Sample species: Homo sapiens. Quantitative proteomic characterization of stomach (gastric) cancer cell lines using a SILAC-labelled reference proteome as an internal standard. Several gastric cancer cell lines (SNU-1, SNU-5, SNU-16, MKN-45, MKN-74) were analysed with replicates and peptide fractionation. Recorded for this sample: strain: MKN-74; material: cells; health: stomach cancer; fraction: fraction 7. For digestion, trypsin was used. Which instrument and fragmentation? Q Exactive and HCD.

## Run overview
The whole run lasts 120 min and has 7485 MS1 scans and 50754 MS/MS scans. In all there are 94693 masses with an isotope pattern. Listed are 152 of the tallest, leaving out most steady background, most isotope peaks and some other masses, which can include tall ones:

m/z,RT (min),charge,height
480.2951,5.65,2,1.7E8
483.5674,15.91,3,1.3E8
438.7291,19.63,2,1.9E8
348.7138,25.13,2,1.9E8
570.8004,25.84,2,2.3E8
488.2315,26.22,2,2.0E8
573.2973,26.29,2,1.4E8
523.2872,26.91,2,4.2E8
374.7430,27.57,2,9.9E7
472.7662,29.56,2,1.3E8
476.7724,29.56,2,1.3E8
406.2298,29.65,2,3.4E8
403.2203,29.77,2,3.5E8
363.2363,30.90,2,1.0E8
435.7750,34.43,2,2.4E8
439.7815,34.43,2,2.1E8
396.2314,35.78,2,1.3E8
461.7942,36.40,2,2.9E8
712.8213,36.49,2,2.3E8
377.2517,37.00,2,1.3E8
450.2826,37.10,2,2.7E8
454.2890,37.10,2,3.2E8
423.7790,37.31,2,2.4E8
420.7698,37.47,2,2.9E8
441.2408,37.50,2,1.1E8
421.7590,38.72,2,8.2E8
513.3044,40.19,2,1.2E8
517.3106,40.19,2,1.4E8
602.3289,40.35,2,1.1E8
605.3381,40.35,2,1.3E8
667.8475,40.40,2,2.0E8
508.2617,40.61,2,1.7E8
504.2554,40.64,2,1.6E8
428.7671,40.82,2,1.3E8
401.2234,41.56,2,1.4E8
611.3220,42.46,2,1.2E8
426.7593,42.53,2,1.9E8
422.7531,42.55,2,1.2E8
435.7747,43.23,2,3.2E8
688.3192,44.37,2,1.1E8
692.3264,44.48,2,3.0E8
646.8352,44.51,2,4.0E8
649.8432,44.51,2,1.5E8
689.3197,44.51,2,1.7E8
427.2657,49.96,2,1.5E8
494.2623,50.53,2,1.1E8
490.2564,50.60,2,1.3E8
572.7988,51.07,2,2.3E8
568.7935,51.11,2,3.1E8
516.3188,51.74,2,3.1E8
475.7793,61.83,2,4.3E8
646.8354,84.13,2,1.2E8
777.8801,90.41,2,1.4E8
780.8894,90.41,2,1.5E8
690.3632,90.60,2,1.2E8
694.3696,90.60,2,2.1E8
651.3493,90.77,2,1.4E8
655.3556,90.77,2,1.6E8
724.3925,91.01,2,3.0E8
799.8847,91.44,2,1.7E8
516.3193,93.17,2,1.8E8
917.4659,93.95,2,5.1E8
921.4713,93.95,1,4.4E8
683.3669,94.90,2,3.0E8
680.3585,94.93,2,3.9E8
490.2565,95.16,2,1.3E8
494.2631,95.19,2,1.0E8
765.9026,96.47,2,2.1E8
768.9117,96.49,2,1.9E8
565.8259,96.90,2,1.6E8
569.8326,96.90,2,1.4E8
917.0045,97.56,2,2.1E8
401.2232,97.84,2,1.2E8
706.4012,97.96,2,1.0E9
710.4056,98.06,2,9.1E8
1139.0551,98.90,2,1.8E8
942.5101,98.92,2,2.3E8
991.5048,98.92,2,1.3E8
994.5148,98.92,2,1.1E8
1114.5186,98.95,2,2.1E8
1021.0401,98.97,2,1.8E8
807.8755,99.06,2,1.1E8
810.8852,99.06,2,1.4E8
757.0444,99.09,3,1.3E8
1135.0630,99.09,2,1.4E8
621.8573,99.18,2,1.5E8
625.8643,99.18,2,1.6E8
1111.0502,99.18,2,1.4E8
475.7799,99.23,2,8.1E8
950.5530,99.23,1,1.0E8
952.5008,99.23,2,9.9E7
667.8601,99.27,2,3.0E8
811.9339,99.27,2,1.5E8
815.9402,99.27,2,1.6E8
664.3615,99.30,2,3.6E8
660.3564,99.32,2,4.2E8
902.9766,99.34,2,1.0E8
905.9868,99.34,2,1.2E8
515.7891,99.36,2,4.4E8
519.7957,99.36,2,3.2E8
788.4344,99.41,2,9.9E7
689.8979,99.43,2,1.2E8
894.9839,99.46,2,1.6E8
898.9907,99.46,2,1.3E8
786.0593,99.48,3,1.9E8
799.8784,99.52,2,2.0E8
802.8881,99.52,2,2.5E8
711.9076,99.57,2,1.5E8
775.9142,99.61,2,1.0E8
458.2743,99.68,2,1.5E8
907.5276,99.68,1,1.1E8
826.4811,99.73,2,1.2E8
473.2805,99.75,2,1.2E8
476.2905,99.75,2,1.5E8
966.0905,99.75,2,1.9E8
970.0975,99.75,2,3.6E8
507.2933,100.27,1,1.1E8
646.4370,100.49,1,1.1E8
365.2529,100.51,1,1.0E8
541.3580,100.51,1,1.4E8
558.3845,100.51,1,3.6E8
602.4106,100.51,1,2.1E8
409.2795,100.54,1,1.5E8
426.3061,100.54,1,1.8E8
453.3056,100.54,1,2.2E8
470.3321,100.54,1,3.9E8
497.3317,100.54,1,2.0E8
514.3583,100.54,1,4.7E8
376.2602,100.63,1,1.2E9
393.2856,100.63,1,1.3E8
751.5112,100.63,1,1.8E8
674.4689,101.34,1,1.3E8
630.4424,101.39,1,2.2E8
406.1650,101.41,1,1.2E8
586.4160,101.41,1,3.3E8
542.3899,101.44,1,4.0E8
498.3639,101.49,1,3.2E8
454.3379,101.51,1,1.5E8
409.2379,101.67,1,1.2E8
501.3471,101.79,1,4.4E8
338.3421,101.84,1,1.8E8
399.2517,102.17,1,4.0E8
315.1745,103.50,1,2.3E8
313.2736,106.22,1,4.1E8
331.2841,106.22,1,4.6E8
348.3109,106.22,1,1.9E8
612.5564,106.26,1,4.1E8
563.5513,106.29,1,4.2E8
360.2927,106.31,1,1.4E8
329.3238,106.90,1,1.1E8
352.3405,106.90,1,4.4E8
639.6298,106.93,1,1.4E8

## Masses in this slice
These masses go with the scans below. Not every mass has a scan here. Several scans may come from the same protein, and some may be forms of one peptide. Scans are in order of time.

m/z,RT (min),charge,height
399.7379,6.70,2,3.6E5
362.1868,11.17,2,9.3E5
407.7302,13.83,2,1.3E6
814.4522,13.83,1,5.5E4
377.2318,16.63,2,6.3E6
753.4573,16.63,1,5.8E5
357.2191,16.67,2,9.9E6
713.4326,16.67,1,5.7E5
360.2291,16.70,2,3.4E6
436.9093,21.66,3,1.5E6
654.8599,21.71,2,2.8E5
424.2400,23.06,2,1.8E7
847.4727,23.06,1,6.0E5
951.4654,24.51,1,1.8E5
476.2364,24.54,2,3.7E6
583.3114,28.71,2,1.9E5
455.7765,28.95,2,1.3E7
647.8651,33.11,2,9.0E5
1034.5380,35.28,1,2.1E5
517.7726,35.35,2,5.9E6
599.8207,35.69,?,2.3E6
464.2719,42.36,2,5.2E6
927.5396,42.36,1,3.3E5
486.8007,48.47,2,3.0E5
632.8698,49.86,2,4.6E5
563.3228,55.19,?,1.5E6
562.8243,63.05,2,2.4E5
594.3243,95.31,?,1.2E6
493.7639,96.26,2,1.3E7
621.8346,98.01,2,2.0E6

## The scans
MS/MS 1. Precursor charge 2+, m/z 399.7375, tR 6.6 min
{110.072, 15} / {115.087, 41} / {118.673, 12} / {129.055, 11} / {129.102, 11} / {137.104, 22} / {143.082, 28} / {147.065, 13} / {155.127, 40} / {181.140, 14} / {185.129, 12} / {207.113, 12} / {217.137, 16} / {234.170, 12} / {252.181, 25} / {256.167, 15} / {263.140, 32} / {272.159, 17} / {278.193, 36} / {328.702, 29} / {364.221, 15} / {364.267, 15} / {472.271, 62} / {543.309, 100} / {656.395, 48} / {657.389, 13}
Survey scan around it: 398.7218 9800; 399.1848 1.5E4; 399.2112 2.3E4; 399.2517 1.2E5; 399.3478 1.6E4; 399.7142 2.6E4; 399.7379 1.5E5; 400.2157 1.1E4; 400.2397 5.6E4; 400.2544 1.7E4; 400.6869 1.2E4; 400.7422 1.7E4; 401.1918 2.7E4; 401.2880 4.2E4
Best hit: AALAGHPR(+6), very high
Source protein: Platelet-activating factor acetylhydrolase IB subunit alpha1 (PAFAH1B3, Q15102)
Fragment matches:
{110.072, 15} imm. H / {115.087, 41} a2 / {118.673, 12} n/a / {129.055, 11} n/a / {129.102, 11} n/a / {137.104, 22} n/a / {143.082, 28} b2 / {147.065, 13} n/a / {155.127, 40} n/a / {181.140, 14} y1 / {185.129, 12} AL internal / {207.113, 12} n/a / {217.137, 16} n/a / {234.170, 12} n/a / {252.181, 25} n/a / {256.167, 15} b3 / {263.140, 32} n/a / {272.159, 17} y5++ / {278.193, 36} y2 / {328.702, 29} y6++ / {364.221, 15} y7++ / {364.267, 15} n/a / {472.271, 62} y4 / {543.309, 100} y5 / {656.395, 48} y6 / {657.389, 13} n/a

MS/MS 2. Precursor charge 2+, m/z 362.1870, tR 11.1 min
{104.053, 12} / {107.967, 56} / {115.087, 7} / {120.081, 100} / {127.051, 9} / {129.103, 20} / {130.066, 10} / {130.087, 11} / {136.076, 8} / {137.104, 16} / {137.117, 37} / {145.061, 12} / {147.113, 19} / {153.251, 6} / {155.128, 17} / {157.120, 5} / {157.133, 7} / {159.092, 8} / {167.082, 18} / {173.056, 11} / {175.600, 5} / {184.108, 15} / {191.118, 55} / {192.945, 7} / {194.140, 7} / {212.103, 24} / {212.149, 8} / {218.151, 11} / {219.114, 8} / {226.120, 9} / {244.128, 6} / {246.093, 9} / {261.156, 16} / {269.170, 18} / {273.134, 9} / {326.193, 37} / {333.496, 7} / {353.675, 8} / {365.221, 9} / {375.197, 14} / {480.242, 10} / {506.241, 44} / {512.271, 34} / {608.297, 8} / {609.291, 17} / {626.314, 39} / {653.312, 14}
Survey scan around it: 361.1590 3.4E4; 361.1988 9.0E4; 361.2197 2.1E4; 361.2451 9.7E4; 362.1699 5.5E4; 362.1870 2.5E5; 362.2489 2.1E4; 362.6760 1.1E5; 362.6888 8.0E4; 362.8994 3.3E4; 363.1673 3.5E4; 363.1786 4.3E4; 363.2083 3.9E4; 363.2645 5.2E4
Best hit: PNWGGGK(+8), very high
Source protein: Cysteine and glycine-rich protein 1 (CSRP1, P21291)
Fragment matches:
{104.053, 12} n/a / {107.967, 56} n/a / {115.087, 7} n/a / {120.081, 100} n/a / {127.051, 9} n/a / {129.103, 20} n/a / {130.066, 10} n/a / {130.087, 11} n/a / {136.076, 8} n/a / {137.104, 16} n/a / {137.117, 37} y1-H2O / {145.061, 12} n/a / {147.113, 19} n/a / {153.251, 6} n/a / {155.128, 17} y1 / {157.120, 5} n/a / {157.133, 7} n/a / {159.092, 8} imm. W / {167.082, 18} n/a / {173.056, 11} n/a / {175.600, 5} n/a / {184.108, 15} a2 / {191.118, 55} n/a / {192.945, 7} n/a / {194.140, 7} y2-H2O / {212.103, 24} b2 / {212.149, 8} y2 / {218.151, 11} n/a / {219.114, 8} n/a / {226.120, 9} n/a / {244.128, 6} n/a / {246.093, 9} n/a / {261.156, 16} n/a / {269.170, 18} y3 / {273.134, 9} n/a / {326.193, 37} y4 / {333.496, 7} n/a / {353.675, 8} precursor-NH3++ / {365.221, 9} n/a / {375.197, 14} n/a / {480.242, 10} n/a / {506.241, 44} n/a / {512.271, 34} y5 / {608.297, 8} n/a / {609.291, 17} y6-NH3 / {626.314, 39} y6 / {653.312, 14} n/a

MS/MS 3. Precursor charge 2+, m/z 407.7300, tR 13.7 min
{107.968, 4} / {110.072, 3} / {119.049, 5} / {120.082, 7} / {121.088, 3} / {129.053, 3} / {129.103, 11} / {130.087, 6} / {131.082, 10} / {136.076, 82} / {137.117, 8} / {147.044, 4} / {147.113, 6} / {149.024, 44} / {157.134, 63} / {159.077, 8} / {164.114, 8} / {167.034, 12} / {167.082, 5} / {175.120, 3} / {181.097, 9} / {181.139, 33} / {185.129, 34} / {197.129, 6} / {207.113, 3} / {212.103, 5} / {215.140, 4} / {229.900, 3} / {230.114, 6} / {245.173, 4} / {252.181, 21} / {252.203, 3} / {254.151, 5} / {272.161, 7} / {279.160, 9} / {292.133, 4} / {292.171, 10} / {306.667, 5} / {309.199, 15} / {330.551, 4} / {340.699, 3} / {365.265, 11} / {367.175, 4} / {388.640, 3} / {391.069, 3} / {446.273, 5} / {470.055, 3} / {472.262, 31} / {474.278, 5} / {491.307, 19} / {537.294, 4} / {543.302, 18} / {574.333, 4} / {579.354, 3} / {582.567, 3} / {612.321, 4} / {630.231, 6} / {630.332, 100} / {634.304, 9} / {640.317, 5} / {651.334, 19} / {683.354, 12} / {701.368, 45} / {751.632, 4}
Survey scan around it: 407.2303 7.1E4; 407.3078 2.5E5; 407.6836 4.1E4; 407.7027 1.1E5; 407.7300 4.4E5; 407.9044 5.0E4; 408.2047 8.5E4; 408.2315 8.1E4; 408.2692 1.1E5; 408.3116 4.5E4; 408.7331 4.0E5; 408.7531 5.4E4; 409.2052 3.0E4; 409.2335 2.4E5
Best hit: LASAYGAR(+6), very high
Source protein: Galectin-3-binding protein (LGALS3BP, Q08380)
Fragment matches:
{107.968, 4} n/a / {110.072, 3} n/a / {119.049, 5} n/a / {120.082, 7} n/a / {121.088, 3} n/a / {129.053, 3} n/a / {129.103, 11} n/a / {130.087, 6} n/a / {131.082, 10} AS-CO internal / {136.076, 82} imm. Y / {137.117, 8} n/a / {147.044, 4} n/a / {147.113, 6} n/a / {149.024, 44} n/a / {157.134, 63} a2 / {159.077, 8} AS internal / {164.114, 8} y1-NH3 / {167.034, 12} n/a / {167.082, 5} n/a / {175.120, 3} n/a / {181.097, 9} n/a / {181.139, 33} y1 / {185.129, 34} b2 / {197.129, 6} n/a / {207.113, 3} n/a / {212.103, 5} ASA-H2O internal / {215.140, 4} n/a / {229.900, 3} n/a / {230.114, 6} ASA internal / {245.173, 4} n/a / {252.181, 21} n/a / {252.203, 3} n/a / {254.151, 5} b3-H2O / {272.161, 7} b3 / {279.160, 9} n/a / {292.133, 4} n/a / {292.171, 10} y3-NH3 / {306.667, 5} y6-H2O++ / {309.199, 15} y3 / {330.551, 4} n/a / {340.699, 3} n/a / {365.265, 11} n/a / {367.175, 4} n/a / {388.640, 3} n/a / {391.069, 3} n/a / {446.273, 5} n/a / {470.055, 3} n/a / {472.262, 31} y4 / {474.278, 5} n/a / {491.307, 19} n/a / {537.294, 4} n/a / {543.302, 18} y5 / {574.333, 4} n/a / {579.354, 3} n/a / {582.567, 3} n/a / {612.321, 4} y6-H2O / {630.231, 6} n/a / {630.332, 100} y6 / {634.304, 9} n/a / {640.317, 5} n/a / {651.334, 19} n/a / {683.354, 12} y7-H2O / {701.368, 45} y7 / {751.632, 4} n/a

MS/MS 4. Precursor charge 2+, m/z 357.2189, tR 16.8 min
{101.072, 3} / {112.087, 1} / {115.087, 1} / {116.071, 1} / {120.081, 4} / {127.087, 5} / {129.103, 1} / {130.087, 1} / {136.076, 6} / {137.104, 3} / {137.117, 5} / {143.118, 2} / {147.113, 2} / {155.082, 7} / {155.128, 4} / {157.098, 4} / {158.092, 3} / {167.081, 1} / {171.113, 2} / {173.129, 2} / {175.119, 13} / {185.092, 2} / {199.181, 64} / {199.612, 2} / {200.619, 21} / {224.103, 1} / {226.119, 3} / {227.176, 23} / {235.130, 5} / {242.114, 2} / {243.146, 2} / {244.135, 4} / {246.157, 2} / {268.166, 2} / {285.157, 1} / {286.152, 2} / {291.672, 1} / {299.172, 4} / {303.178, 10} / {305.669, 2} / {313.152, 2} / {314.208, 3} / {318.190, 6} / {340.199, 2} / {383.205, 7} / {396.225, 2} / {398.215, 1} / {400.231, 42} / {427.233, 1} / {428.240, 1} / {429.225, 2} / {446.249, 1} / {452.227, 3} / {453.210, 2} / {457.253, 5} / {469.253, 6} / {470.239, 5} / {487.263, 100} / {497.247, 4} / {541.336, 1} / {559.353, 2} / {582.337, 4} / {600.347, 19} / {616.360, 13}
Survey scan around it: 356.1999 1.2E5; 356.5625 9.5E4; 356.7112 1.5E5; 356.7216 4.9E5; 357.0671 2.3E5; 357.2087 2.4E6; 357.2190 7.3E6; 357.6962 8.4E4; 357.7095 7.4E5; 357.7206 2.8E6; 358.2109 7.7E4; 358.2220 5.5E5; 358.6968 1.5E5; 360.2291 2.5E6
Best hit: LLSPGAR, very high
Source protein: Catechol O-methyltransferase (COMT, P21964)
Fragment matches:
{101.072, 3} n/a / {112.087, 1} imm. R-NH3 / {115.087, 1} n/a / {116.071, 1} n/a / {120.081, 4} n/a / {127.087, 5} PG-CO internal / {129.103, 1} n/a / {130.087, 1} n/a / {136.076, 6} n/a / {137.104, 3} n/a / {137.117, 5} n/a / {143.118, 2} n/a / {147.113, 2} n/a / {155.082, 7} PG internal / {155.128, 4} n/a / {157.098, 4} SP-CO internal / {158.092, 3} y1-NH3 / {167.081, 1} SP-H2O internal / {171.113, 2} n/a / {173.129, 2} n/a / {175.119, 13} y1 / {185.092, 2} SP internal / {199.181, 64} a2 / {199.612, 2} n/a / {200.619, 21} y4++ / {224.103, 1} SPG-H2O internal / {226.119, 3} PGA internal / {227.176, 23} b2 / {235.130, 5} y5-H2O++ / {242.114, 2} SPG internal / {243.146, 2} n/a / {244.135, 4} y5++ / {246.157, 2} y2 / {268.166, 2} n/a / {285.157, 1} n/a / {286.152, 2} y3-NH3 / {291.672, 1} y6-H2O++ / {299.172, 4} n/a / {303.178, 10} y3 / {305.669, 2} n/a / {313.152, 2} SPGA internal / {314.208, 3} b3 / {318.190, 6} n/a / {340.199, 2} n/a / {383.205, 7} y4-NH3 / {396.225, 2} n/a / {398.215, 1} n/a / {400.231, 42} y4 / {427.233, 1} n/a / {428.240, 1} n/a / {429.225, 2} n/a / {446.249, 1} n/a / {452.227, 3} n/a / {453.210, 2} n/a / {457.253, 5} n/a / {469.253, 6} y5-H2O / {470.239, 5} y5-NH3 / {487.263, 100} y5 / {497.247, 4} n/a / {541.336, 1} n/a / {559.353, 2} n/a / {582.337, 4} y6-H2O / {600.347, 19} y6 / {616.360, 13} n/a

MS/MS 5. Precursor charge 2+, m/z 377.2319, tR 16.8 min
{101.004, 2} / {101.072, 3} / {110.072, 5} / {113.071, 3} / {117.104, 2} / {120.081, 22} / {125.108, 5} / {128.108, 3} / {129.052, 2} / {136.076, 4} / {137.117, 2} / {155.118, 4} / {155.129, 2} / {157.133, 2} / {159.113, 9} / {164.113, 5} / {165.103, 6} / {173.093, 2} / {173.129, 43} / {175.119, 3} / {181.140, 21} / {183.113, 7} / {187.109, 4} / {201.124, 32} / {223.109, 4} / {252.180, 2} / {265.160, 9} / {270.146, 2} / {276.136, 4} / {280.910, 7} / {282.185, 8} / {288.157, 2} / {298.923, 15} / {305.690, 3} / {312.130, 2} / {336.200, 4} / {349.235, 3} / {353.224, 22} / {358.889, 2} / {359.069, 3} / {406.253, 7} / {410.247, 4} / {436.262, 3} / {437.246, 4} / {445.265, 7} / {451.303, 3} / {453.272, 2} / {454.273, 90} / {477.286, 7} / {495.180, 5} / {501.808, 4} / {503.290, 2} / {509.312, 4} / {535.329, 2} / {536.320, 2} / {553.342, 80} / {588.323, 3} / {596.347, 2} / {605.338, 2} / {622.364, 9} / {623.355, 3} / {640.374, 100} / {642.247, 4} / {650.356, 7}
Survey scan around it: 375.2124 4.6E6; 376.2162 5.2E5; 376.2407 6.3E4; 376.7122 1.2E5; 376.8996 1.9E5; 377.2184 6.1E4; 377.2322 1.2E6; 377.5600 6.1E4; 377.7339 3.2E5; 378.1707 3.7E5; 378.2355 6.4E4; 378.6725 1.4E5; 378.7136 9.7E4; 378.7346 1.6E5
Best hit: LSVTATR(+6), very high
Source protein: Cytochrome b-c1 complex subunit 2, mitochondrial (UQCRC2, P22695)
Fragment matches:
{101.004, 2} n/a / {101.072, 3} n/a / {110.072, 5} n/a / {113.071, 3} n/a / {117.104, 2} n/a / {120.081, 22} n/a / {125.108, 5} n/a / {128.108, 3} n/a / {129.052, 2} n/a / {136.076, 4} n/a / {137.117, 2} n/a / {155.118, 4} n/a / {155.129, 2} n/a / {157.133, 2} n/a / {159.113, 9} SV-CO internal / {164.113, 5} y1-NH3 / {165.103, 6} n/a / {173.093, 2} TA internal / {173.129, 43} a2 / {175.119, 3} n/a / {181.140, 21} y1 / {183.113, 7} b2-H2O / {187.109, 4} SV internal / {201.124, 32} b2 / {223.109, 4} n/a / {252.180, 2} n/a / {265.160, 9} y2-NH3 / {270.146, 2} SVT-H2O internal / {276.136, 4} n/a / {280.910, 7} n/a / {282.185, 8} y2 / {288.157, 2} SVT internal / {298.923, 15} n/a / {305.690, 3} n/a / {312.130, 2} n/a / {336.200, 4} y3-NH3 / {349.235, 3} n/a / {353.224, 22} y3 / {358.889, 2} n/a / {359.069, 3} n/a / {406.253, 7} n/a / {410.247, 4} n/a / {436.262, 3} y4-H2O / {437.246, 4} y4-NH3 / {445.265, 7} n/a / {451.303, 3} n/a / {453.272, 2} n/a / {454.273, 90} y4 / {477.286, 7} n/a / {495.180, 5} n/a / {501.808, 4} n/a / {503.290, 2} n/a / {509.312, 4} n/a / {535.329, 2} y5-H2O / {536.320, 2} y5-NH3 / {553.342, 80} y5 / {588.323, 3} n/a / {596.347, 2} n/a / {605.338, 2} n/a / {622.364, 9} y6-H2O / {623.355, 3} n/a / {640.374, 100} y6 / {642.247, 4} n/a / {650.356, 7} n/a

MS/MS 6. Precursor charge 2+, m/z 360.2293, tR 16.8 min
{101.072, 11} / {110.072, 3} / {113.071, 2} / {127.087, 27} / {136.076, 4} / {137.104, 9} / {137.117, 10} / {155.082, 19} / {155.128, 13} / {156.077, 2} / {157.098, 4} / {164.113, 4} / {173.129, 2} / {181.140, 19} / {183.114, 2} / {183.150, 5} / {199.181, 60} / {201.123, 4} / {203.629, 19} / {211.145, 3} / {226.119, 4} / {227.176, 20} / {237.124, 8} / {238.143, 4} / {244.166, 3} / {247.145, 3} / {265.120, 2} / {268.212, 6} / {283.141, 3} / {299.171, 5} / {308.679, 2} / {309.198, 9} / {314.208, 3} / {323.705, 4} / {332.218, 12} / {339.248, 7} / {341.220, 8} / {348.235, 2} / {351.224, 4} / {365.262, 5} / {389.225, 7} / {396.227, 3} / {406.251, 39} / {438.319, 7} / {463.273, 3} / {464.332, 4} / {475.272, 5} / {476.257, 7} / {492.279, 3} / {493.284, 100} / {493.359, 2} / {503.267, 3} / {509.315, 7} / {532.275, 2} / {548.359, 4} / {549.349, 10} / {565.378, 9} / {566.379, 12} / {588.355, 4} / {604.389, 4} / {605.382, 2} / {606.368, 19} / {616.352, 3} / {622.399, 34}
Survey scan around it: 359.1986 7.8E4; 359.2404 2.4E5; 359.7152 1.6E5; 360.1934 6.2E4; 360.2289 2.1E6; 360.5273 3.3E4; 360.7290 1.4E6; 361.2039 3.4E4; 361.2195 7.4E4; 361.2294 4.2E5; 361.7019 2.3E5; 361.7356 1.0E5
Relative to scan 4, the neutral mass is about 6.02 Da heavier. Shared peaks include that scan's b2 and b3. Moved by the same mass, divided by the ion's charge: scan 4's y1 to 181.140, y3 to 309.198, y4 to 406.251, y4++ to 203.629, y5 to 493.284.
Best hit: LLSPGAR(+6), very high
Source protein: Catechol O-methyltransferase (COMT, P21964)
Fragment matches:
{101.072, 11} n/a / {110.072, 3} n/a / {113.071, 2} n/a / {127.087, 27} PG-CO internal / {136.076, 4} n/a / {137.104, 9} n/a / {137.117, 10} n/a / {155.082, 19} PG internal / {155.128, 13} n/a / {156.077, 2} n/a / {157.098, 4} n/a / {164.113, 4} y1-NH3 / {173.129, 2} LS-CO internal / {181.140, 19} y1 / {183.114, 2} LS-H2O internal / {183.150, 5} n/a / {199.181, 60} a2 / {201.123, 4} LS internal / {203.629, 19} y4++ / {211.145, 3} n/a / {226.119, 4} PGA internal / {227.176, 20} b2 / {237.124, 8} n/a / {238.143, 4} y5-H2O++ / {244.166, 3} n/a / {247.145, 3} y5++ / {265.120, 2} n/a / {268.212, 6} n/a / {283.141, 3} n/a / {299.171, 5} n/a / {308.679, 2} n/a / {309.198, 9} y3 / {314.208, 3} b3 / {323.705, 4} n/a / {332.218, 12} n/a / {339.248, 7} n/a / {341.220, 8} n/a / {348.235, 2} n/a / {351.224, 4} precursor-H2O++ / {365.262, 5} n/a / {389.225, 7} y4-NH3 / {396.227, 3} n/a / {406.251, 39} y4 / {438.319, 7} n/a / {463.273, 3} n/a / {464.332, 4} n/a / {475.272, 5} y5-H2O / {476.257, 7} y5-NH3 / {492.279, 3} n/a / {493.284, 100} y5 / {493.359, 2} n/a / {503.267, 3} n/a / {509.315, 7} n/a / {532.275, 2} n/a / {548.359, 4} n/a / {549.349, 10} n/a / {565.378, 9} n/a / {566.379, 12} n/a / {588.355, 4} y6-H2O / {604.389, 4} n/a / {605.382, 2} n/a / {606.368, 19} y6 / {616.352, 3} n/a / {622.399, 34} n/a

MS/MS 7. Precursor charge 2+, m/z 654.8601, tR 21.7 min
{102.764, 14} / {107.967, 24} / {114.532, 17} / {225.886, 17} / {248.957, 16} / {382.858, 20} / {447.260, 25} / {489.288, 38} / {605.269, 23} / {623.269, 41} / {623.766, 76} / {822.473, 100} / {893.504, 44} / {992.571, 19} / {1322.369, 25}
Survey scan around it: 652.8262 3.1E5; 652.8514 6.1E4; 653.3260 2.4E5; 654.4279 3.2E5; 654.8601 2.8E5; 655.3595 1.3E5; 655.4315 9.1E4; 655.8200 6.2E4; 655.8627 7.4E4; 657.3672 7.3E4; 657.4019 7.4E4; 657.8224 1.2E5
Best hit: TGSAVAPVHPPNR(+6), high
Source protein: Proline-, glutamic acid- and leucine-rich protein 1 (PELP1, Q8IZL8)
Fragment matches:
{102.764, 14} n/a / {107.967, 24} n/a / {114.532, 17} n/a / {225.886, 17} n/a / {248.957, 16} n/a / {382.858, 20} n/a / {447.260, 25} y8++ / {489.288, 38} y4 / {605.269, 23} n/a / {623.269, 41} n/a / {623.766, 76} n/a / {822.473, 100} y7 / {893.504, 44} y8 / {992.571, 19} y9 / {1322.369, 25} n/a

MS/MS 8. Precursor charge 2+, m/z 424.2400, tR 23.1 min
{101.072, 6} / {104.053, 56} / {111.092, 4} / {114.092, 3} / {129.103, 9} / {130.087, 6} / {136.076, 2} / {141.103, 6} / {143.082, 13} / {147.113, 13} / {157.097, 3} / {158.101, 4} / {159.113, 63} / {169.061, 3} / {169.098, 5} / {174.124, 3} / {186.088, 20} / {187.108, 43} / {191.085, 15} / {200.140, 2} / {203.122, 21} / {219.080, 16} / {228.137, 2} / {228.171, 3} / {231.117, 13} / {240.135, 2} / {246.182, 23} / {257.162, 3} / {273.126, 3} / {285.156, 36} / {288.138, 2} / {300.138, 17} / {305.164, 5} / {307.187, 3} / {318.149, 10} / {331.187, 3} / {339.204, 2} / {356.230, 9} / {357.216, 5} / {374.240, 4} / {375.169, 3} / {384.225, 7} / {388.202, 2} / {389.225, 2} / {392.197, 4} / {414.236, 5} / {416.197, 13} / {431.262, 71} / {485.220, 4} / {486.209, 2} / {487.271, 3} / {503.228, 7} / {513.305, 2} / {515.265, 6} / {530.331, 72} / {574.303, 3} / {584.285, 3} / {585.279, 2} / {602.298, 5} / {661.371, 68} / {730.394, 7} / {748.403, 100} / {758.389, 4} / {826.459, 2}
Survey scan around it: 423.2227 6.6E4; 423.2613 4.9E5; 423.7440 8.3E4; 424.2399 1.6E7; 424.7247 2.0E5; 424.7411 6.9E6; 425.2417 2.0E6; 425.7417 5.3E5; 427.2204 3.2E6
Best hit: VSMVGQVK, very high
Source protein: Protein phosphatase methylesterase 1 (PPME1, Q9Y570)
Fragment matches:
{101.072, 6} imm. Q / {104.053, 56} imm. M / {111.092, 4} n/a / {114.092, 3} n/a / {129.103, 9} y1-H2O / {130.087, 6} y1-NH3 / {136.076, 2} n/a / {141.103, 6} n/a / {143.082, 13} n/a / {147.113, 13} y1 / {157.097, 3} VG internal / {158.101, 4} n/a / {159.113, 63} a2 / {169.061, 3} n/a / {169.098, 5} b2-H2O / {174.124, 3} n/a / {186.088, 20} GQ internal / {187.108, 43} b2 / {191.085, 15} SM-CO internal / {200.140, 2} QV-CO internal / {203.122, 21} MV-CO internal / {219.080, 16} SM internal / {228.137, 2} QV internal / {228.171, 3} y2-H2O / {231.117, 13} MV internal / {240.135, 2} n/a / {246.182, 23} y2 / {257.162, 3} n/a / {273.126, 3} n/a / {285.156, 36} VGQ internal / {288.138, 2} MVG internal / {300.138, 17} b3-H2O / {305.164, 5} n/a / {307.187, 3} n/a / {318.149, 10} b3 / {331.187, 3} y6++ / {339.204, 2} n/a / {356.230, 9} y3-H2O / {357.216, 5} y3-NH3 / {374.240, 4} y3 / {375.169, 3} SMVG internal / {384.225, 7} VGQV internal / {388.202, 2} n/a / {389.225, 2} n/a / {392.197, 4} n/a / {414.236, 5} y4-NH3 / {416.197, 13} MVGQ internal / {431.262, 71} y4 / {485.220, 4} n/a / {486.209, 2} n/a / {487.271, 3} n/a / {503.228, 7} n/a / {513.305, 2} y5-NH3 / {515.265, 6} n/a / {530.331, 72} y5 / {574.303, 3} a6 / {584.285, 3} b6-H2O / {585.279, 2} n/a / {602.298, 5} b6 / {661.371, 68} y6 / {730.394, 7} y7-H2O / {748.403, 100} y7 / {758.389, 4} n/a / {826.459, 2} n/a

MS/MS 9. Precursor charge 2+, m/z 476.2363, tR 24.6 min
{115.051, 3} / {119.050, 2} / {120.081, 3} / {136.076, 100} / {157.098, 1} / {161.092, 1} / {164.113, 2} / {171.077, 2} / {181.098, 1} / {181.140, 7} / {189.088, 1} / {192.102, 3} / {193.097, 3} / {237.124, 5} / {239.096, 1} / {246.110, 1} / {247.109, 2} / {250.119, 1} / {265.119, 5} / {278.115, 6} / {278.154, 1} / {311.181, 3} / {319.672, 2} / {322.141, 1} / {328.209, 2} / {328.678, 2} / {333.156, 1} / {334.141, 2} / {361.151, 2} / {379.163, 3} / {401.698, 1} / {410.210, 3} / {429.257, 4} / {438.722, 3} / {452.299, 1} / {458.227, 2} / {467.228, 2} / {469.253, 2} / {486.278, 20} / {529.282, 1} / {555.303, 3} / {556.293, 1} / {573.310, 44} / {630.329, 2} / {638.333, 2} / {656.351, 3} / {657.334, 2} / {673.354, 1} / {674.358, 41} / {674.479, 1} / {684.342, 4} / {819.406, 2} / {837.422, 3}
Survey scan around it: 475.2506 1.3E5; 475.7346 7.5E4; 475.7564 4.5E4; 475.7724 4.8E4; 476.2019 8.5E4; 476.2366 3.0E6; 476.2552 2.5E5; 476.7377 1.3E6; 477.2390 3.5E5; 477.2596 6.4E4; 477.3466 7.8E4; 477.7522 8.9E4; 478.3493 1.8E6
Best hit: GGYTSGTFR(+6), very high
Source protein: DNA replication licensing factor MCM3 (MCM3, P25205)
Fragment matches:
{115.051, 3} b2 / {119.050, 2} n/a / {120.081, 3} imm. F / {136.076, 100} imm. Y / {157.098, 1} n/a / {161.092, 1} TS-CO internal / {164.113, 2} y1-NH3 / {171.077, 2} TS-H2O internal / {181.098, 1} n/a / {181.140, 7} y1 / {189.088, 1} TS internal / {192.102, 3} n/a / {193.097, 3} n/a / {237.124, 5} YT-CO internal / {239.096, 1} n/a / {246.110, 1} TSG internal / {247.109, 2} YT-H2O internal / {250.119, 1} a3 / {265.119, 5} YT internal / {278.115, 6} b3 / {278.154, 1} y5-H2O++ / {311.181, 3} y2-NH3 / {319.672, 2} n/a / {322.141, 1} GYT internal / {328.209, 2} y2 / {328.678, 2} y6-H2O++ / {333.156, 1} n/a / {334.141, 2} n/a / {361.151, 2} b4-H2O / {379.163, 3} b4 / {401.698, 1} n/a / {410.210, 3} y7-H2O++ / {429.257, 4} y3 / {438.722, 3} y8-H2O++ / {452.299, 1} n/a / {458.227, 2} n/a / {467.228, 2} precursor-H2O++ / {469.253, 2} y4-NH3 / {486.278, 20} y4 / {529.282, 1} n/a / {555.303, 3} y5-H2O / {556.293, 1} n/a / {573.310, 44} y5 / {630.329, 2} n/a / {638.333, 2} n/a / {656.351, 3} y6-H2O / {657.334, 2} y6-NH3 / {673.354, 1} n/a / {674.358, 41} y6 / {674.479, 1} n/a / {684.342, 4} n/a / {819.406, 2} y7-H2O / {837.422, 3} y7

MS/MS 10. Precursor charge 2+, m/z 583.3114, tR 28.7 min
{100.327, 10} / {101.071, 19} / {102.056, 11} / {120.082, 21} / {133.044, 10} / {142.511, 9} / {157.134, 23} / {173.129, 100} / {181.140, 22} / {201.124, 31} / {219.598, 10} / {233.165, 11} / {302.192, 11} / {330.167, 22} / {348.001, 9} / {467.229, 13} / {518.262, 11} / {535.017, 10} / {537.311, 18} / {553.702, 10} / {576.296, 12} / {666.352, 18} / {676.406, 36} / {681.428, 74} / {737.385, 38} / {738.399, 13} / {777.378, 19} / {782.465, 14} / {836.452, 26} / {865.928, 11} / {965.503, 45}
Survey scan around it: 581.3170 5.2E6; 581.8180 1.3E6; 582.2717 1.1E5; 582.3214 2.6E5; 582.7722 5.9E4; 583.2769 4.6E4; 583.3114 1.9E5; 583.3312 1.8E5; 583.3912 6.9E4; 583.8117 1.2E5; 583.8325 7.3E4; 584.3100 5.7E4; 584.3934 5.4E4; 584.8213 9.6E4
Best hit: TVEVAEGEAVR(+6), very high
Source protein: Protein LYRIC (MTDH, Q86UE4)
Fragment matches:
{100.327, 10} n/a / {101.071, 19} n/a / {102.056, 11} imm. E / {120.082, 21} n/a / {133.044, 10} n/a / {142.511, 9} n/a / {157.134, 23} n/a / {173.129, 100} a2 / {181.140, 22} y1 / {201.124, 31} b2 / {219.598, 10} n/a / {233.165, 11} n/a / {302.192, 11} n/a / {330.167, 22} b3 / {348.001, 9} n/a / {467.229, 13} n/a / {518.262, 11} n/a / {535.017, 10} n/a / {537.311, 18} y5 / {553.702, 10} n/a / {576.296, 12} n/a / {666.352, 18} y6 / {676.406, 36} n/a / {681.428, 74} n/a / {737.385, 38} y7 / {738.399, 13} n/a / {777.378, 19} n/a / {782.465, 14} n/a / {836.452, 26} y8 / {865.928, 11} n/a / {965.503, 45} y9

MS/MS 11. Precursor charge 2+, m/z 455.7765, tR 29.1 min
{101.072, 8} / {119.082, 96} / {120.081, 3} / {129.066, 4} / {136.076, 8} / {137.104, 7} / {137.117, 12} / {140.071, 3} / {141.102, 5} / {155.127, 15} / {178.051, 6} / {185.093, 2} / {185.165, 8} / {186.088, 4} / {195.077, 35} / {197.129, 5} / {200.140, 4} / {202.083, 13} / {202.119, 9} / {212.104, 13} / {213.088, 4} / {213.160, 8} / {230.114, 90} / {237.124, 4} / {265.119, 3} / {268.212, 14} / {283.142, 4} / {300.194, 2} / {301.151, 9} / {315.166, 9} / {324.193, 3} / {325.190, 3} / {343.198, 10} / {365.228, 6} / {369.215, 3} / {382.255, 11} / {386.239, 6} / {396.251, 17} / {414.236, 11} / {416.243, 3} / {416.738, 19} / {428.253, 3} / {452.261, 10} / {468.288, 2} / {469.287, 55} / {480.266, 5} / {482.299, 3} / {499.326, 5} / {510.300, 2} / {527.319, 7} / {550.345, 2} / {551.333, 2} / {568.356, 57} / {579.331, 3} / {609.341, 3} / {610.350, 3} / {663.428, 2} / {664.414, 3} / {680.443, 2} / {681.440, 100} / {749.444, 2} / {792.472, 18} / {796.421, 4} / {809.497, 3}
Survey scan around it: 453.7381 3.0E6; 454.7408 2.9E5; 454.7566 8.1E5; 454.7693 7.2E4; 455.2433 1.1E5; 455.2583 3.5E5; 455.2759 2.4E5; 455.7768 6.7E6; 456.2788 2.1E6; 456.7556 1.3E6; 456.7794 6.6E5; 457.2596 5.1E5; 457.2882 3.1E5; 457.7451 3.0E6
Best hit: TQLVSNLK(+8), very high
Source protein: Aspartate aminotransferase, mitochondrial (GOT2, P00505)
Fragment matches:
{101.072, 8} imm. Q / {119.082, 96} n/a / {120.081, 3} n/a / {129.066, 4} n/a / {136.076, 8} n/a / {137.104, 7} n/a / {137.117, 12} y1-H2O / {140.071, 3} n/a / {141.102, 5} n/a / {155.127, 15} y1 / {178.051, 6} n/a / {185.093, 2} n/a / {185.165, 8} LV-CO internal / {186.088, 4} n/a / {195.077, 35} n/a / {197.129, 5} n/a / {200.140, 4} n/a / {202.083, 13} SN internal / {202.119, 9} a2 / {212.104, 13} b2-H2O / {213.088, 4} b2-NH3 / {213.160, 8} LV internal / {230.114, 90} b2 / {237.124, 4} n/a / {265.119, 3} n/a / {268.212, 14} y2 / {283.142, 4} VSN-H2O internal / {300.194, 2} LVS internal / {301.151, 9} VSN internal / {315.166, 9} SNL internal / {324.193, 3} n/a / {325.190, 3} b3-H2O / {343.198, 10} b3 / {365.228, 6} y3-NH3 / {369.215, 3} n/a / {382.255, 11} y3 / {386.239, 6} n/a / {396.251, 17} y7-H2O++ / {414.236, 11} LVSN internal / {416.243, 3} n/a / {416.738, 19} n/a / {428.253, 3} QLVS internal / {452.261, 10} y4-NH3 / {468.288, 2} n/a / {469.287, 55} y4 / {480.266, 5} n/a / {482.299, 3} n/a / {499.326, 5} n/a / {510.300, 2} n/a / {527.319, 7} n/a / {550.345, 2} y5-H2O / {551.333, 2} y5-NH3 / {568.356, 57} y5 / {579.331, 3} n/a / {609.341, 3} n/a / {610.350, 3} n/a / {663.428, 2} y6-H2O / {664.414, 3} y6-NH3 / {680.443, 2} n/a / {681.440, 100} y6 / {749.444, 2} n/a / {792.472, 18} y7-NH3 / {796.421, 4} n/a / {809.497, 3} y7

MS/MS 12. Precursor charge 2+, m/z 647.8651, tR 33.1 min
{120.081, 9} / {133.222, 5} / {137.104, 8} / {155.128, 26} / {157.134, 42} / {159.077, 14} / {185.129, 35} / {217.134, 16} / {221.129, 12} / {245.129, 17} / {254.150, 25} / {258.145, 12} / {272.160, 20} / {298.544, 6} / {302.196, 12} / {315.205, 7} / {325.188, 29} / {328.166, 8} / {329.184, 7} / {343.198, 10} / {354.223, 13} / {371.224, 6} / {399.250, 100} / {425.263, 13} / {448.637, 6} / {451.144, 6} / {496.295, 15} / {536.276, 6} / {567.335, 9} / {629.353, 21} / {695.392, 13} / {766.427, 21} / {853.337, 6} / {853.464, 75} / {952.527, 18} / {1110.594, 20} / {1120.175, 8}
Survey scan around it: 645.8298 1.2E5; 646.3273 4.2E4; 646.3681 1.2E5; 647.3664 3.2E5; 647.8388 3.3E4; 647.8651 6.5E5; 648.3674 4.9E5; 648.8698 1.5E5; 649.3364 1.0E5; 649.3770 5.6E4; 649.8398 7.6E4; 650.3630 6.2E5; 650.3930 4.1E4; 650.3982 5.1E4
Best hit: ALSAVSAQAAAAQK(+8), very high
Source protein: Transcription initiation factor TFIID subunit 4 (TAF4, O00268)
Fragment matches:
{120.081, 9} n/a / {133.222, 5} n/a / {137.104, 8} n/a / {155.128, 26} y1 / {157.134, 42} a2 / {159.077, 14} SA internal / {185.129, 35} b2 / {217.134, 16} n/a / {221.129, 12} n/a / {245.129, 17} n/a / {254.150, 25} b3-H2O / {258.145, 12} SAV internal / {272.160, 20} b3 / {298.544, 6} n/a / {302.196, 12} n/a / {315.205, 7} a4 / {325.188, 29} b4-H2O / {328.166, 8} n/a / {329.184, 7} AVSA internal / {343.198, 10} b4 / {354.223, 13} y3 / {371.224, 6} n/a / {399.250, 100} n/a / {425.263, 13} y4 / {448.637, 6} n/a / {451.144, 6} n/a / {496.295, 15} y5 / {536.276, 6} n/a / {567.335, 9} y6 / {629.353, 21} n/a / {695.392, 13} y7 / {766.427, 21} y8 / {853.337, 6} n/a / {853.464, 75} y9 / {952.527, 18} y10 / {1110.594, 20} y12 / {1120.175, 8} n/a

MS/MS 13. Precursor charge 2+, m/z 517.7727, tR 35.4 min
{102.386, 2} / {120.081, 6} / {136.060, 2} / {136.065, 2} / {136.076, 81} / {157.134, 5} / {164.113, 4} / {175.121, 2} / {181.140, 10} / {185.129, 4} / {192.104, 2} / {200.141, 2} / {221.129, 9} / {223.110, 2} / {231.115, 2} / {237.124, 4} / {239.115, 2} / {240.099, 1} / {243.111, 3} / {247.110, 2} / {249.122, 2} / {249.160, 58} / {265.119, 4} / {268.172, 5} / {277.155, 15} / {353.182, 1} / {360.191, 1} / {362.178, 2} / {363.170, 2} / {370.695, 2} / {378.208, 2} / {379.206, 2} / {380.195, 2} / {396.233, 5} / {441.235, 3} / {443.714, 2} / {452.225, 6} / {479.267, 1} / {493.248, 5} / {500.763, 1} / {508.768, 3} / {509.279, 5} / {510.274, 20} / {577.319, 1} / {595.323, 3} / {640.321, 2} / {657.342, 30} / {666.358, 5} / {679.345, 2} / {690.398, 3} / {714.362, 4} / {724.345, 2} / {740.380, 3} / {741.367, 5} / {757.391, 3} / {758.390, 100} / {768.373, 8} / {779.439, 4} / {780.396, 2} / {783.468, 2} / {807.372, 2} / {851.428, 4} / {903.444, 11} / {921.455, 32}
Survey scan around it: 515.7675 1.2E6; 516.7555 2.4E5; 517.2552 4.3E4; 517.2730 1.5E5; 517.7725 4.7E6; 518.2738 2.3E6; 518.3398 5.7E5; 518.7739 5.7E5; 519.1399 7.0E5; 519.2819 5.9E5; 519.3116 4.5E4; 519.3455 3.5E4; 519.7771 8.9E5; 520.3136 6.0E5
Best hit: IYTFNQSR(+6), very high
Source protein: UTP--glucose-1-phosphate uridylyltransferase (UGP2, Q16851)
Fragment matches:
{102.386, 2} n/a / {120.081, 6} imm. F / {136.060, 2} n/a / {136.065, 2} n/a / {136.076, 81} imm. Y / {157.134, 5} n/a / {164.113, 4} y1-NH3 / {175.121, 2} n/a / {181.140, 10} y1 / {185.129, 4} n/a / {192.104, 2} n/a / {200.141, 2} n/a / {221.129, 9} TF-CO internal / {223.110, 2} n/a / {231.115, 2} TF-H2O internal / {237.124, 4} YT-CO internal / {239.115, 2} n/a / {240.099, 1} n/a / {243.111, 3} NQ internal / {247.110, 2} YT-H2O internal / {249.122, 2} TF internal / {249.160, 58} a2 / {265.119, 4} YT internal / {268.172, 5} y2 / {277.155, 15} b2 / {353.182, 1} n/a / {360.191, 1} b3-H2O / {362.178, 2} n/a / {363.170, 2} TFN internal / {370.695, 2} y6-H2O++ / {378.208, 2} n/a / {379.206, 2} y3-NH3 / {380.195, 2} n/a / {396.233, 5} y3 / {441.235, 3} n/a / {443.714, 2} n/a / {452.225, 6} y7-H2O++ / {479.267, 1} n/a / {493.248, 5} y4-NH3 / {500.763, 1} n/a / {508.768, 3} precursor-H2O++ / {509.279, 5} n/a / {510.274, 20} y4 / {577.319, 1} n/a / {595.323, 3} n/a / {640.321, 2} y5-NH3 / {657.342, 30} y5 / {666.358, 5} n/a / {679.345, 2} n/a / {690.398, 3} n/a / {714.362, 4} n/a / {724.345, 2} n/a / {740.380, 3} y6-H2O / {741.367, 5} y6-NH3 / {757.391, 3} n/a / {758.390, 100} y6 / {768.373, 8} n/a / {779.439, 4} n/a / {780.396, 2} n/a / {783.468, 2} n/a / {807.372, 2} n/a / {851.428, 4} n/a / {903.444, 11} y7-H2O / {921.455, 32} y7

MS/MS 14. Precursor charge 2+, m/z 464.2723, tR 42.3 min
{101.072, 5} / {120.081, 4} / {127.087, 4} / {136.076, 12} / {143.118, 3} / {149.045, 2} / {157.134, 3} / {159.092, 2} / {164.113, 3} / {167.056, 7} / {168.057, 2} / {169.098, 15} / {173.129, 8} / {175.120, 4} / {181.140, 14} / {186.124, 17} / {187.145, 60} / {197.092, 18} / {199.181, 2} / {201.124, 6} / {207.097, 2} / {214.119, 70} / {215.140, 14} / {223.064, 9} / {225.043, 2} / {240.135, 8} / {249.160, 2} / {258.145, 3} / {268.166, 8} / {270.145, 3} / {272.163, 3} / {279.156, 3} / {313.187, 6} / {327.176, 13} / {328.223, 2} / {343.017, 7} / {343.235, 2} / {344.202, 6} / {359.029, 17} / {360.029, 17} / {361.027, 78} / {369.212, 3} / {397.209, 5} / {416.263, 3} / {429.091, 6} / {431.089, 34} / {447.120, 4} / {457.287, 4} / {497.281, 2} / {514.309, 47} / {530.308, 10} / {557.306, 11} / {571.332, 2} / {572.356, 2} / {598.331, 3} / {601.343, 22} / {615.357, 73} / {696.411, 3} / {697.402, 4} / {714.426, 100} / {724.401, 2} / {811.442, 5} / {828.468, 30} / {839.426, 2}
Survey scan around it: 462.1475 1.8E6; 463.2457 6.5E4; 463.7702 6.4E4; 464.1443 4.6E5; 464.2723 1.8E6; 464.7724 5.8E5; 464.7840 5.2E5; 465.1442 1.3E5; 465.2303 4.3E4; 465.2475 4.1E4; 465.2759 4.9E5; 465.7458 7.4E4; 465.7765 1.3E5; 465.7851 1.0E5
Best hit: VNVTGIYR(+6), very high
Source protein: DNA replication licensing factor MCM4 (MCM4, P33991)
Fragment matches:
{101.072, 5} n/a / {120.081, 4} n/a / {127.087, 4} n/a / {136.076, 12} imm. Y / {143.118, 3} n/a / {149.045, 2} n/a / {157.134, 3} n/a / {159.092, 2} n/a / {164.113, 3} y1-NH3 / {167.056, 7} n/a / {168.057, 2} n/a / {169.098, 15} n/a / {173.129, 8} VT-CO internal / {175.120, 4} n/a / {181.140, 14} y1 / {186.124, 17} a2 / {187.145, 60} n/a / {197.092, 18} b2-NH3 / {199.181, 2} n/a / {201.124, 6} VT internal / {207.097, 2} n/a / {214.119, 70} b2 / {215.140, 14} n/a / {223.064, 9} n/a / {225.043, 2} n/a / {240.135, 8} VTG-H2O internal / {249.160, 2} n/a / {258.145, 3} VTG internal / {268.166, 8} n/a / {270.145, 3} n/a / {272.163, 3} TGI internal / {279.156, 3} n/a / {313.187, 6} b3 / {327.176, 13} y2-NH3 / {328.223, 2} n/a / {343.017, 7} n/a / {343.235, 2} n/a / {344.202, 6} y2 / {359.029, 17} n/a / {360.029, 17} n/a / {361.027, 78} n/a / {369.212, 3} n/a / {397.209, 5} b4-NH3 / {416.263, 3} n/a / {429.091, 6} n/a / {431.089, 34} n/a / {447.120, 4} n/a / {457.287, 4} y3 / {497.281, 2} y4-NH3 / {514.309, 47} y4 / {530.308, 10} n/a / {557.306, 11} n/a / {571.332, 2} n/a / {572.356, 2} n/a / {598.331, 3} y5-NH3 / {601.343, 22} n/a / {615.357, 73} y5 / {696.411, 3} y6-H2O / {697.402, 4} y6-NH3 / {714.426, 100} y6 / {724.401, 2} n/a / {811.442, 5} y7-NH3 / {828.468, 30} y7 / {839.426, 2} n/a

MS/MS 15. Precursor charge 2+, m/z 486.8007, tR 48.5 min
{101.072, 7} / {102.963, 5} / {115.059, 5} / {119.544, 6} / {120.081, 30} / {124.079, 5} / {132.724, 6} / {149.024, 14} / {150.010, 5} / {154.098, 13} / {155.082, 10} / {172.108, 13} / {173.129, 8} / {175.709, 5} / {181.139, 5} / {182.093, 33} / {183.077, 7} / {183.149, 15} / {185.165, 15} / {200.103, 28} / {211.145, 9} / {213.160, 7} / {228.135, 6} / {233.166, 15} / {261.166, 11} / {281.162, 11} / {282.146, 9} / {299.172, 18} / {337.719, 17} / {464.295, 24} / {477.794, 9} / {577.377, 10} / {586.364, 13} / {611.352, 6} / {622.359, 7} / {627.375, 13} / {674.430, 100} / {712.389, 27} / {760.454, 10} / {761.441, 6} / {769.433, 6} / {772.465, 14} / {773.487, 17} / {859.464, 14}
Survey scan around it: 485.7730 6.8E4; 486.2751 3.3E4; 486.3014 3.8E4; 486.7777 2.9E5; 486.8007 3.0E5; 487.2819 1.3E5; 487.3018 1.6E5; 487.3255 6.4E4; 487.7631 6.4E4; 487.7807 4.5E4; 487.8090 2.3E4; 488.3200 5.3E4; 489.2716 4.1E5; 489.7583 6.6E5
Best hit: QAVPISVPR(+6), very high
Source protein: Sorting nexin-27 (SNX27, Q96L92)
Fragment matches:
{101.072, 7} a1 / {102.963, 5} n/a / {115.059, 5} n/a / {119.544, 6} n/a / {120.081, 30} n/a / {124.079, 5} n/a / {132.724, 6} n/a / {149.024, 14} n/a / {150.010, 5} n/a / {154.098, 13} n/a / {155.082, 10} n/a / {172.108, 13} a2 / {173.129, 8} n/a / {175.709, 5} n/a / {181.139, 5} y1 / {182.093, 33} b2-H2O / {183.077, 7} b2-NH3 / {183.149, 15} PI-CO internal / {185.165, 15} n/a / {200.103, 28} b2 / {211.145, 9} PI internal / {213.160, 7} n/a / {228.135, 6} n/a / {233.166, 15} n/a / {261.166, 11} y2-NH3 / {281.162, 11} b3-H2O / {282.146, 9} b3-NH3 / {299.172, 18} b3 / {337.719, 17} y6++ / {464.295, 24} y4 / {477.794, 9} precursor-H2O++ / {577.377, 10} y5 / {586.364, 13} n/a / {611.352, 6} n/a / {622.359, 7} n/a / {627.375, 13} n/a / {674.430, 100} y6 / {712.389, 27} n/a / {760.454, 10} n/a / {761.441, 6} n/a / {769.433, 6} n/a / {772.465, 14} n/a / {773.487, 17} n/a / {859.464, 14} n/a

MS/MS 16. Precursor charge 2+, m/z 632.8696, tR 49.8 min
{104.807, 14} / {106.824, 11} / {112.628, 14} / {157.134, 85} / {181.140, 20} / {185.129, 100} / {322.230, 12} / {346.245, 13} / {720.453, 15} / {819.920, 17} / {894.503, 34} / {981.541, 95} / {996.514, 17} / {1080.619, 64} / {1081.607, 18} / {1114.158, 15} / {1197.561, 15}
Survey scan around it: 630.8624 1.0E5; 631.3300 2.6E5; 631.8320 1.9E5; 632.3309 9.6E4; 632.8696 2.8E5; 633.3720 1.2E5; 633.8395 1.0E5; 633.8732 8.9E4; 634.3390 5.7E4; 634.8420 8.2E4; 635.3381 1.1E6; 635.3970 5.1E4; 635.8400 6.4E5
Best hit: AIVSSSNQALLR(+6), high
Source protein: Serine/threonine-protein kinase ULK3 (ULK3, Q6PHR2)
Fragment matches:
{104.807, 14} n/a / {106.824, 11} n/a / {112.628, 14} n/a / {157.134, 85} a2 / {181.140, 20} y1 / {185.129, 100} b2 / {322.230, 12} n/a / {346.245, 13} n/a / {720.453, 15} y6 / {819.920, 17} n/a / {894.503, 34} y8 / {981.541, 95} y9 / {996.514, 17} n/a / {1080.619, 64} y10 / {1081.607, 18} n/a / {1114.158, 15} n/a / {1197.561, 15} n/a

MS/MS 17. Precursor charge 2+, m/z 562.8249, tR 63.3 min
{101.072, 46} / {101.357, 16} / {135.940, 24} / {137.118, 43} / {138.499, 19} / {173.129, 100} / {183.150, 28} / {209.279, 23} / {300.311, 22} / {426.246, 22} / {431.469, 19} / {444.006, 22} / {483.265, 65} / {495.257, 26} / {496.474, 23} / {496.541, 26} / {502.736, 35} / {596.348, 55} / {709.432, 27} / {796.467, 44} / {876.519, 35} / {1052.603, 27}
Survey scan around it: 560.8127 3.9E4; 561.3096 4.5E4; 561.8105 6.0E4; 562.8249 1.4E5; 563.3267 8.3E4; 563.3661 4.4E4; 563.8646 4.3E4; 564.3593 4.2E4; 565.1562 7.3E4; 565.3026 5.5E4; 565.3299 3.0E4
Best hit: SLQSLLGPSSK(+8), very high
Source protein: Isoform 3 of Coronin-7 (CORO7, P57737-3) (or a close relative)
Fragment matches:
{101.072, 46} imm. Q / {101.357, 16} n/a / {135.940, 24} n/a / {137.118, 43} y1-H2O / {138.499, 19} n/a / {173.129, 100} a2 / {183.150, 28} n/a / {209.279, 23} n/a / {300.311, 22} n/a / {426.246, 22} y4 / {431.469, 19} n/a / {444.006, 22} n/a / {483.265, 65} y5 / {495.257, 26} n/a / {496.474, 23} n/a / {496.541, 26} n/a / {502.736, 35} n/a / {596.348, 55} y6 / {709.432, 27} y7 / {796.467, 44} b8 / {876.519, 35} n/a / {1052.603, 27} n/a

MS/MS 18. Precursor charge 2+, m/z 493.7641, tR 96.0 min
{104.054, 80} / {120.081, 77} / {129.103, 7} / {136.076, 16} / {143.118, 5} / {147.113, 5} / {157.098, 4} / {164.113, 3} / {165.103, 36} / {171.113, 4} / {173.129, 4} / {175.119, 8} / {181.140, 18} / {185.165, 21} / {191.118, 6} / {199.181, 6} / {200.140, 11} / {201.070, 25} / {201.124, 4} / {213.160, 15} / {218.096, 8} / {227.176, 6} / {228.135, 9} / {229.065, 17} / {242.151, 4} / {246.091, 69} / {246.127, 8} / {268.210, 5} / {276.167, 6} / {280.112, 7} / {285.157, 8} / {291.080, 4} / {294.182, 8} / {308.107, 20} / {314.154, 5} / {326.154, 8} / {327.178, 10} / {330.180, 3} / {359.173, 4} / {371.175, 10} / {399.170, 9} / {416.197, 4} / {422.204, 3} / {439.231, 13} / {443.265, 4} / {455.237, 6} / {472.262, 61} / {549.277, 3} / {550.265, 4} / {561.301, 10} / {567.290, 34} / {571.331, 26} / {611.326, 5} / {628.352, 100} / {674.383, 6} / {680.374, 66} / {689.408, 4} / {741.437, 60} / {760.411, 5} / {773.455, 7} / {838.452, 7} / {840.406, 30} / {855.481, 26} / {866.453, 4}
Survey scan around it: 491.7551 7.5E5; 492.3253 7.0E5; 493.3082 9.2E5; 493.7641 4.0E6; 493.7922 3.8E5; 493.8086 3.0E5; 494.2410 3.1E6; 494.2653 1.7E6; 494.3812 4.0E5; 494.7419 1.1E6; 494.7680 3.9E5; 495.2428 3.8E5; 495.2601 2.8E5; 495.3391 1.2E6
Best hit: MNLGVGAYR(+6), very high
Source protein: Aspartate aminotransferase, mitochondrial (GOT2, P00505)
Fragment matches:
{104.054, 80} imm. M / {120.081, 77} n/a / {129.103, 7} GV-CO internal / {136.076, 16} imm. Y / {143.118, 5} LG-CO internal / {147.113, 5} n/a / {157.098, 4} GV internal / {164.113, 3} y1-NH3 / {165.103, 36} n/a / {171.113, 4} LG internal / {173.129, 4} n/a / {175.119, 8} n/a / {181.140, 18} y1 / {185.165, 21} n/a / {191.118, 6} n/a / {199.181, 6} n/a / {200.140, 11} NL-CO internal / {201.070, 25} n/a / {201.124, 4} n/a / {213.160, 15} n/a / {218.096, 8} a2 / {227.176, 6} n/a / {228.135, 9} NL internal / {229.065, 17} b2-NH3 / {242.151, 4} n/a / {246.091, 69} b2 / {246.127, 8} n/a / {268.210, 5} n/a / {276.167, 6} n/a / {280.112, 7} n/a / {285.157, 8} NLG internal / {291.080, 4} n/a / {294.182, 8} n/a / {308.107, 20} n/a / {314.154, 5} n/a / {326.154, 8} n/a / {327.178, 10} y2-NH3 / {330.180, 3} n/a / {359.173, 4} b3 / {371.175, 10} n/a / {399.170, 9} b4-NH3 / {416.197, 4} b4 / {422.204, 3} n/a / {439.231, 13} n/a / {443.265, 4} n/a / {455.237, 6} y4-NH3 / {472.262, 61} y4 / {549.277, 3} n/a / {550.265, 4} n/a / {561.301, 10} n/a / {567.290, 34} n/a / {571.331, 26} y5 / {611.326, 5} y6-NH3 / {628.352, 100} y6 / {674.383, 6} n/a / {680.374, 66} n/a / {689.408, 4} n/a / {741.437, 60} y7 / {760.411, 5} n/a / {773.455, 7} n/a / {838.452, 7} y8-NH3 / {840.406, 30} n/a / {855.481, 26} y8 / {866.453, 4} n/a

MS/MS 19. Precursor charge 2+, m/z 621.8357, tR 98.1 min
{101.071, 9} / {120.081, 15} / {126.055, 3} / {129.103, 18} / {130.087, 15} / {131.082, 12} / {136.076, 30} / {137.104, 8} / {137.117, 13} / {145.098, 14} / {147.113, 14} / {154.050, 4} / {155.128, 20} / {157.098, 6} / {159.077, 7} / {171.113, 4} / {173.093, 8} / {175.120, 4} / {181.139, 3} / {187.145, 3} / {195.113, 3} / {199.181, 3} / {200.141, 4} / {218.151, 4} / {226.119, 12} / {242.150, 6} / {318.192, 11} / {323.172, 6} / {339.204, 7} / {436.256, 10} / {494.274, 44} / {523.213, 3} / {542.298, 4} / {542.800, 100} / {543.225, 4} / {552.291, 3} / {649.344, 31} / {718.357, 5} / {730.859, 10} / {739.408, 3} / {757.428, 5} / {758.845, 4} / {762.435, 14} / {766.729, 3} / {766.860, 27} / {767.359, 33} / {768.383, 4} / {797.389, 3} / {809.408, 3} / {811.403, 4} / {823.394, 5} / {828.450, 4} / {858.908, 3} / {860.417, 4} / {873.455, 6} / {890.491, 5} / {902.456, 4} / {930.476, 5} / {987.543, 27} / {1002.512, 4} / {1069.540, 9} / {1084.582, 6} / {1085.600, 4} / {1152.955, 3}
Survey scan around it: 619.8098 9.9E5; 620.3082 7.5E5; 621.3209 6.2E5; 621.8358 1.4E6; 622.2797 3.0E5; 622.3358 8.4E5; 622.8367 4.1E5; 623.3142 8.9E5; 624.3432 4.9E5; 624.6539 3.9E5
Best hit: SAPPQLPSFYK(+8), very high
Source protein: ATP-dependent RNA helicase DDX42 (DDX42, Q86XP3)
Fragment matches:
{101.071, 9} imm. Q / {120.081, 15} imm. F / {126.055, 3} n/a / {129.103, 18} n/a / {130.087, 15} n/a / {131.082, 12} a2 / {136.076, 30} imm. Y / {137.104, 8} n/a / {137.117, 13} y1-H2O / {145.098, 14} n/a / {147.113, 14} n/a / {154.050, 4} n/a / {155.128, 20} y1 / {157.098, 6} n/a / {159.077, 7} b2 / {171.113, 4} n/a / {173.093, 8} n/a / {175.120, 4} n/a / {181.139, 3} n/a / {187.145, 3} n/a / {195.113, 3} PP internal / {199.181, 3} n/a / {200.141, 4} n/a / {218.151, 4} n/a / {226.119, 12} PQ internal / {242.150, 6} QL internal / {318.192, 11} y2 / {323.172, 6} PPQ internal / {339.204, 7} PQL internal / {436.256, 10} PPQL internal / {494.274, 44} y8++ / {523.213, 3} n/a / {542.298, 4} n/a / {542.800, 100} y9++ / {543.225, 4} n/a / {552.291, 3} y4 / {649.344, 31} y5 / {718.357, 5} n/a / {730.859, 10} n/a / {739.408, 3} n/a / {757.428, 5} n/a / {758.845, 4} n/a / {762.435, 14} y6 / {766.729, 3} n/a / {766.860, 27} n/a / {767.359, 33} n/a / {768.383, 4} n/a / {797.389, 3} n/a / {809.408, 3} n/a / {811.403, 4} n/a / {823.394, 5} n/a / {828.450, 4} n/a / {858.908, 3} n/a / {860.417, 4} n/a / {873.455, 6} y7-NH3 / {890.491, 5} y7 / {902.456, 4} n/a / {930.476, 5} n/a / {987.543, 27} y8 / {1002.512, 4} n/a / {1069.540, 9} n/a / {1084.582, 6} n/a / {1085.600, 4} n/a / {1152.955, 3} n/a

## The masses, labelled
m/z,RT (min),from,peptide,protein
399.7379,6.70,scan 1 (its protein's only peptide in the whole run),AALAGHPR(+6),PAFAH1B3 (rests on one peptide)
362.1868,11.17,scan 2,PNWGGGK(+8),CSRP1
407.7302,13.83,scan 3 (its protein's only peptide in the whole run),LASAYGAR(+6),LGALS3BP (rests on one peptide)
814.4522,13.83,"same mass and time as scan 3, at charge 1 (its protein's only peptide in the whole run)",LASAYGAR(+6),LGALS3BP (rests on one peptide)
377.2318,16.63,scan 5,LSVTATR(+6),UQCRC2
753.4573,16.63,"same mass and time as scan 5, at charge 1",LSVTATR(+6),UQCRC2
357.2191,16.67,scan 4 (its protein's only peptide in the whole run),LLSPGAR,COMT (rests on one peptide)
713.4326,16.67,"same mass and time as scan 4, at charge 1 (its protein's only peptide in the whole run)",LLSPGAR,COMT (rests on one peptide)
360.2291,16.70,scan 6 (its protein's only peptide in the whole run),LLSPGAR(+6),COMT (rests on one peptide)
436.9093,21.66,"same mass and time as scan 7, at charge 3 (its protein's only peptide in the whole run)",TGSAVAPVHPPNR(+6),PELP1 (rests on one peptide)
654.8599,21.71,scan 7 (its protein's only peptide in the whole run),TGSAVAPVHPPNR(+6),PELP1 (rests on one peptide)
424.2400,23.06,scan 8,VSMVGQVK,PPME1
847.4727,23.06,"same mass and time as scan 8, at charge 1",VSMVGQVK,PPME1
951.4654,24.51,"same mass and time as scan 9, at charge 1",GGYTSGTFR(+6),MCM3
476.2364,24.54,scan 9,GGYTSGTFR(+6),MCM3
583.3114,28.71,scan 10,TVEVAEGEAVR(+6),MTDH
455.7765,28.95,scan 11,TQLVSNLK(+8),GOT2
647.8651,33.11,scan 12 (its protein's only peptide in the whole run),ALSAVSAQAAAAQK(+8),TAF4 (rests on one peptide)
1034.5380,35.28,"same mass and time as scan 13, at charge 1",IYTFNQSR(+6),UGP2
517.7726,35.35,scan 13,IYTFNQSR(+6),UGP2
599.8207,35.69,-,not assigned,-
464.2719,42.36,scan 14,VNVTGIYR(+6),MCM4
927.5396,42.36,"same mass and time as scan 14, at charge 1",VNVTGIYR(+6),MCM4
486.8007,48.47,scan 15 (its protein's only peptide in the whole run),QAVPISVPR(+6),SNX27 (rests on one peptide)
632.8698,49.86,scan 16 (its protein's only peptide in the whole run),AIVSSSNQALLR(+6),ULK3 (rests on one peptide)
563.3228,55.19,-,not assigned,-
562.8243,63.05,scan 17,SLQSLLGPSSK(+8),CORO7 (or a close relative)
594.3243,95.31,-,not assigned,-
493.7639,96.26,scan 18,MNLGVGAYR(+6),GOT2
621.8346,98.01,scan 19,SAPPQLPSFYK(+8),DDX42

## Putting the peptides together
- Scans 11 and 18: 2 peptides of Aspartate aminotransferase, mitochondrial (GOT2, P00505). These scans cover residues 60-68 and 356-363 of its 430 residues.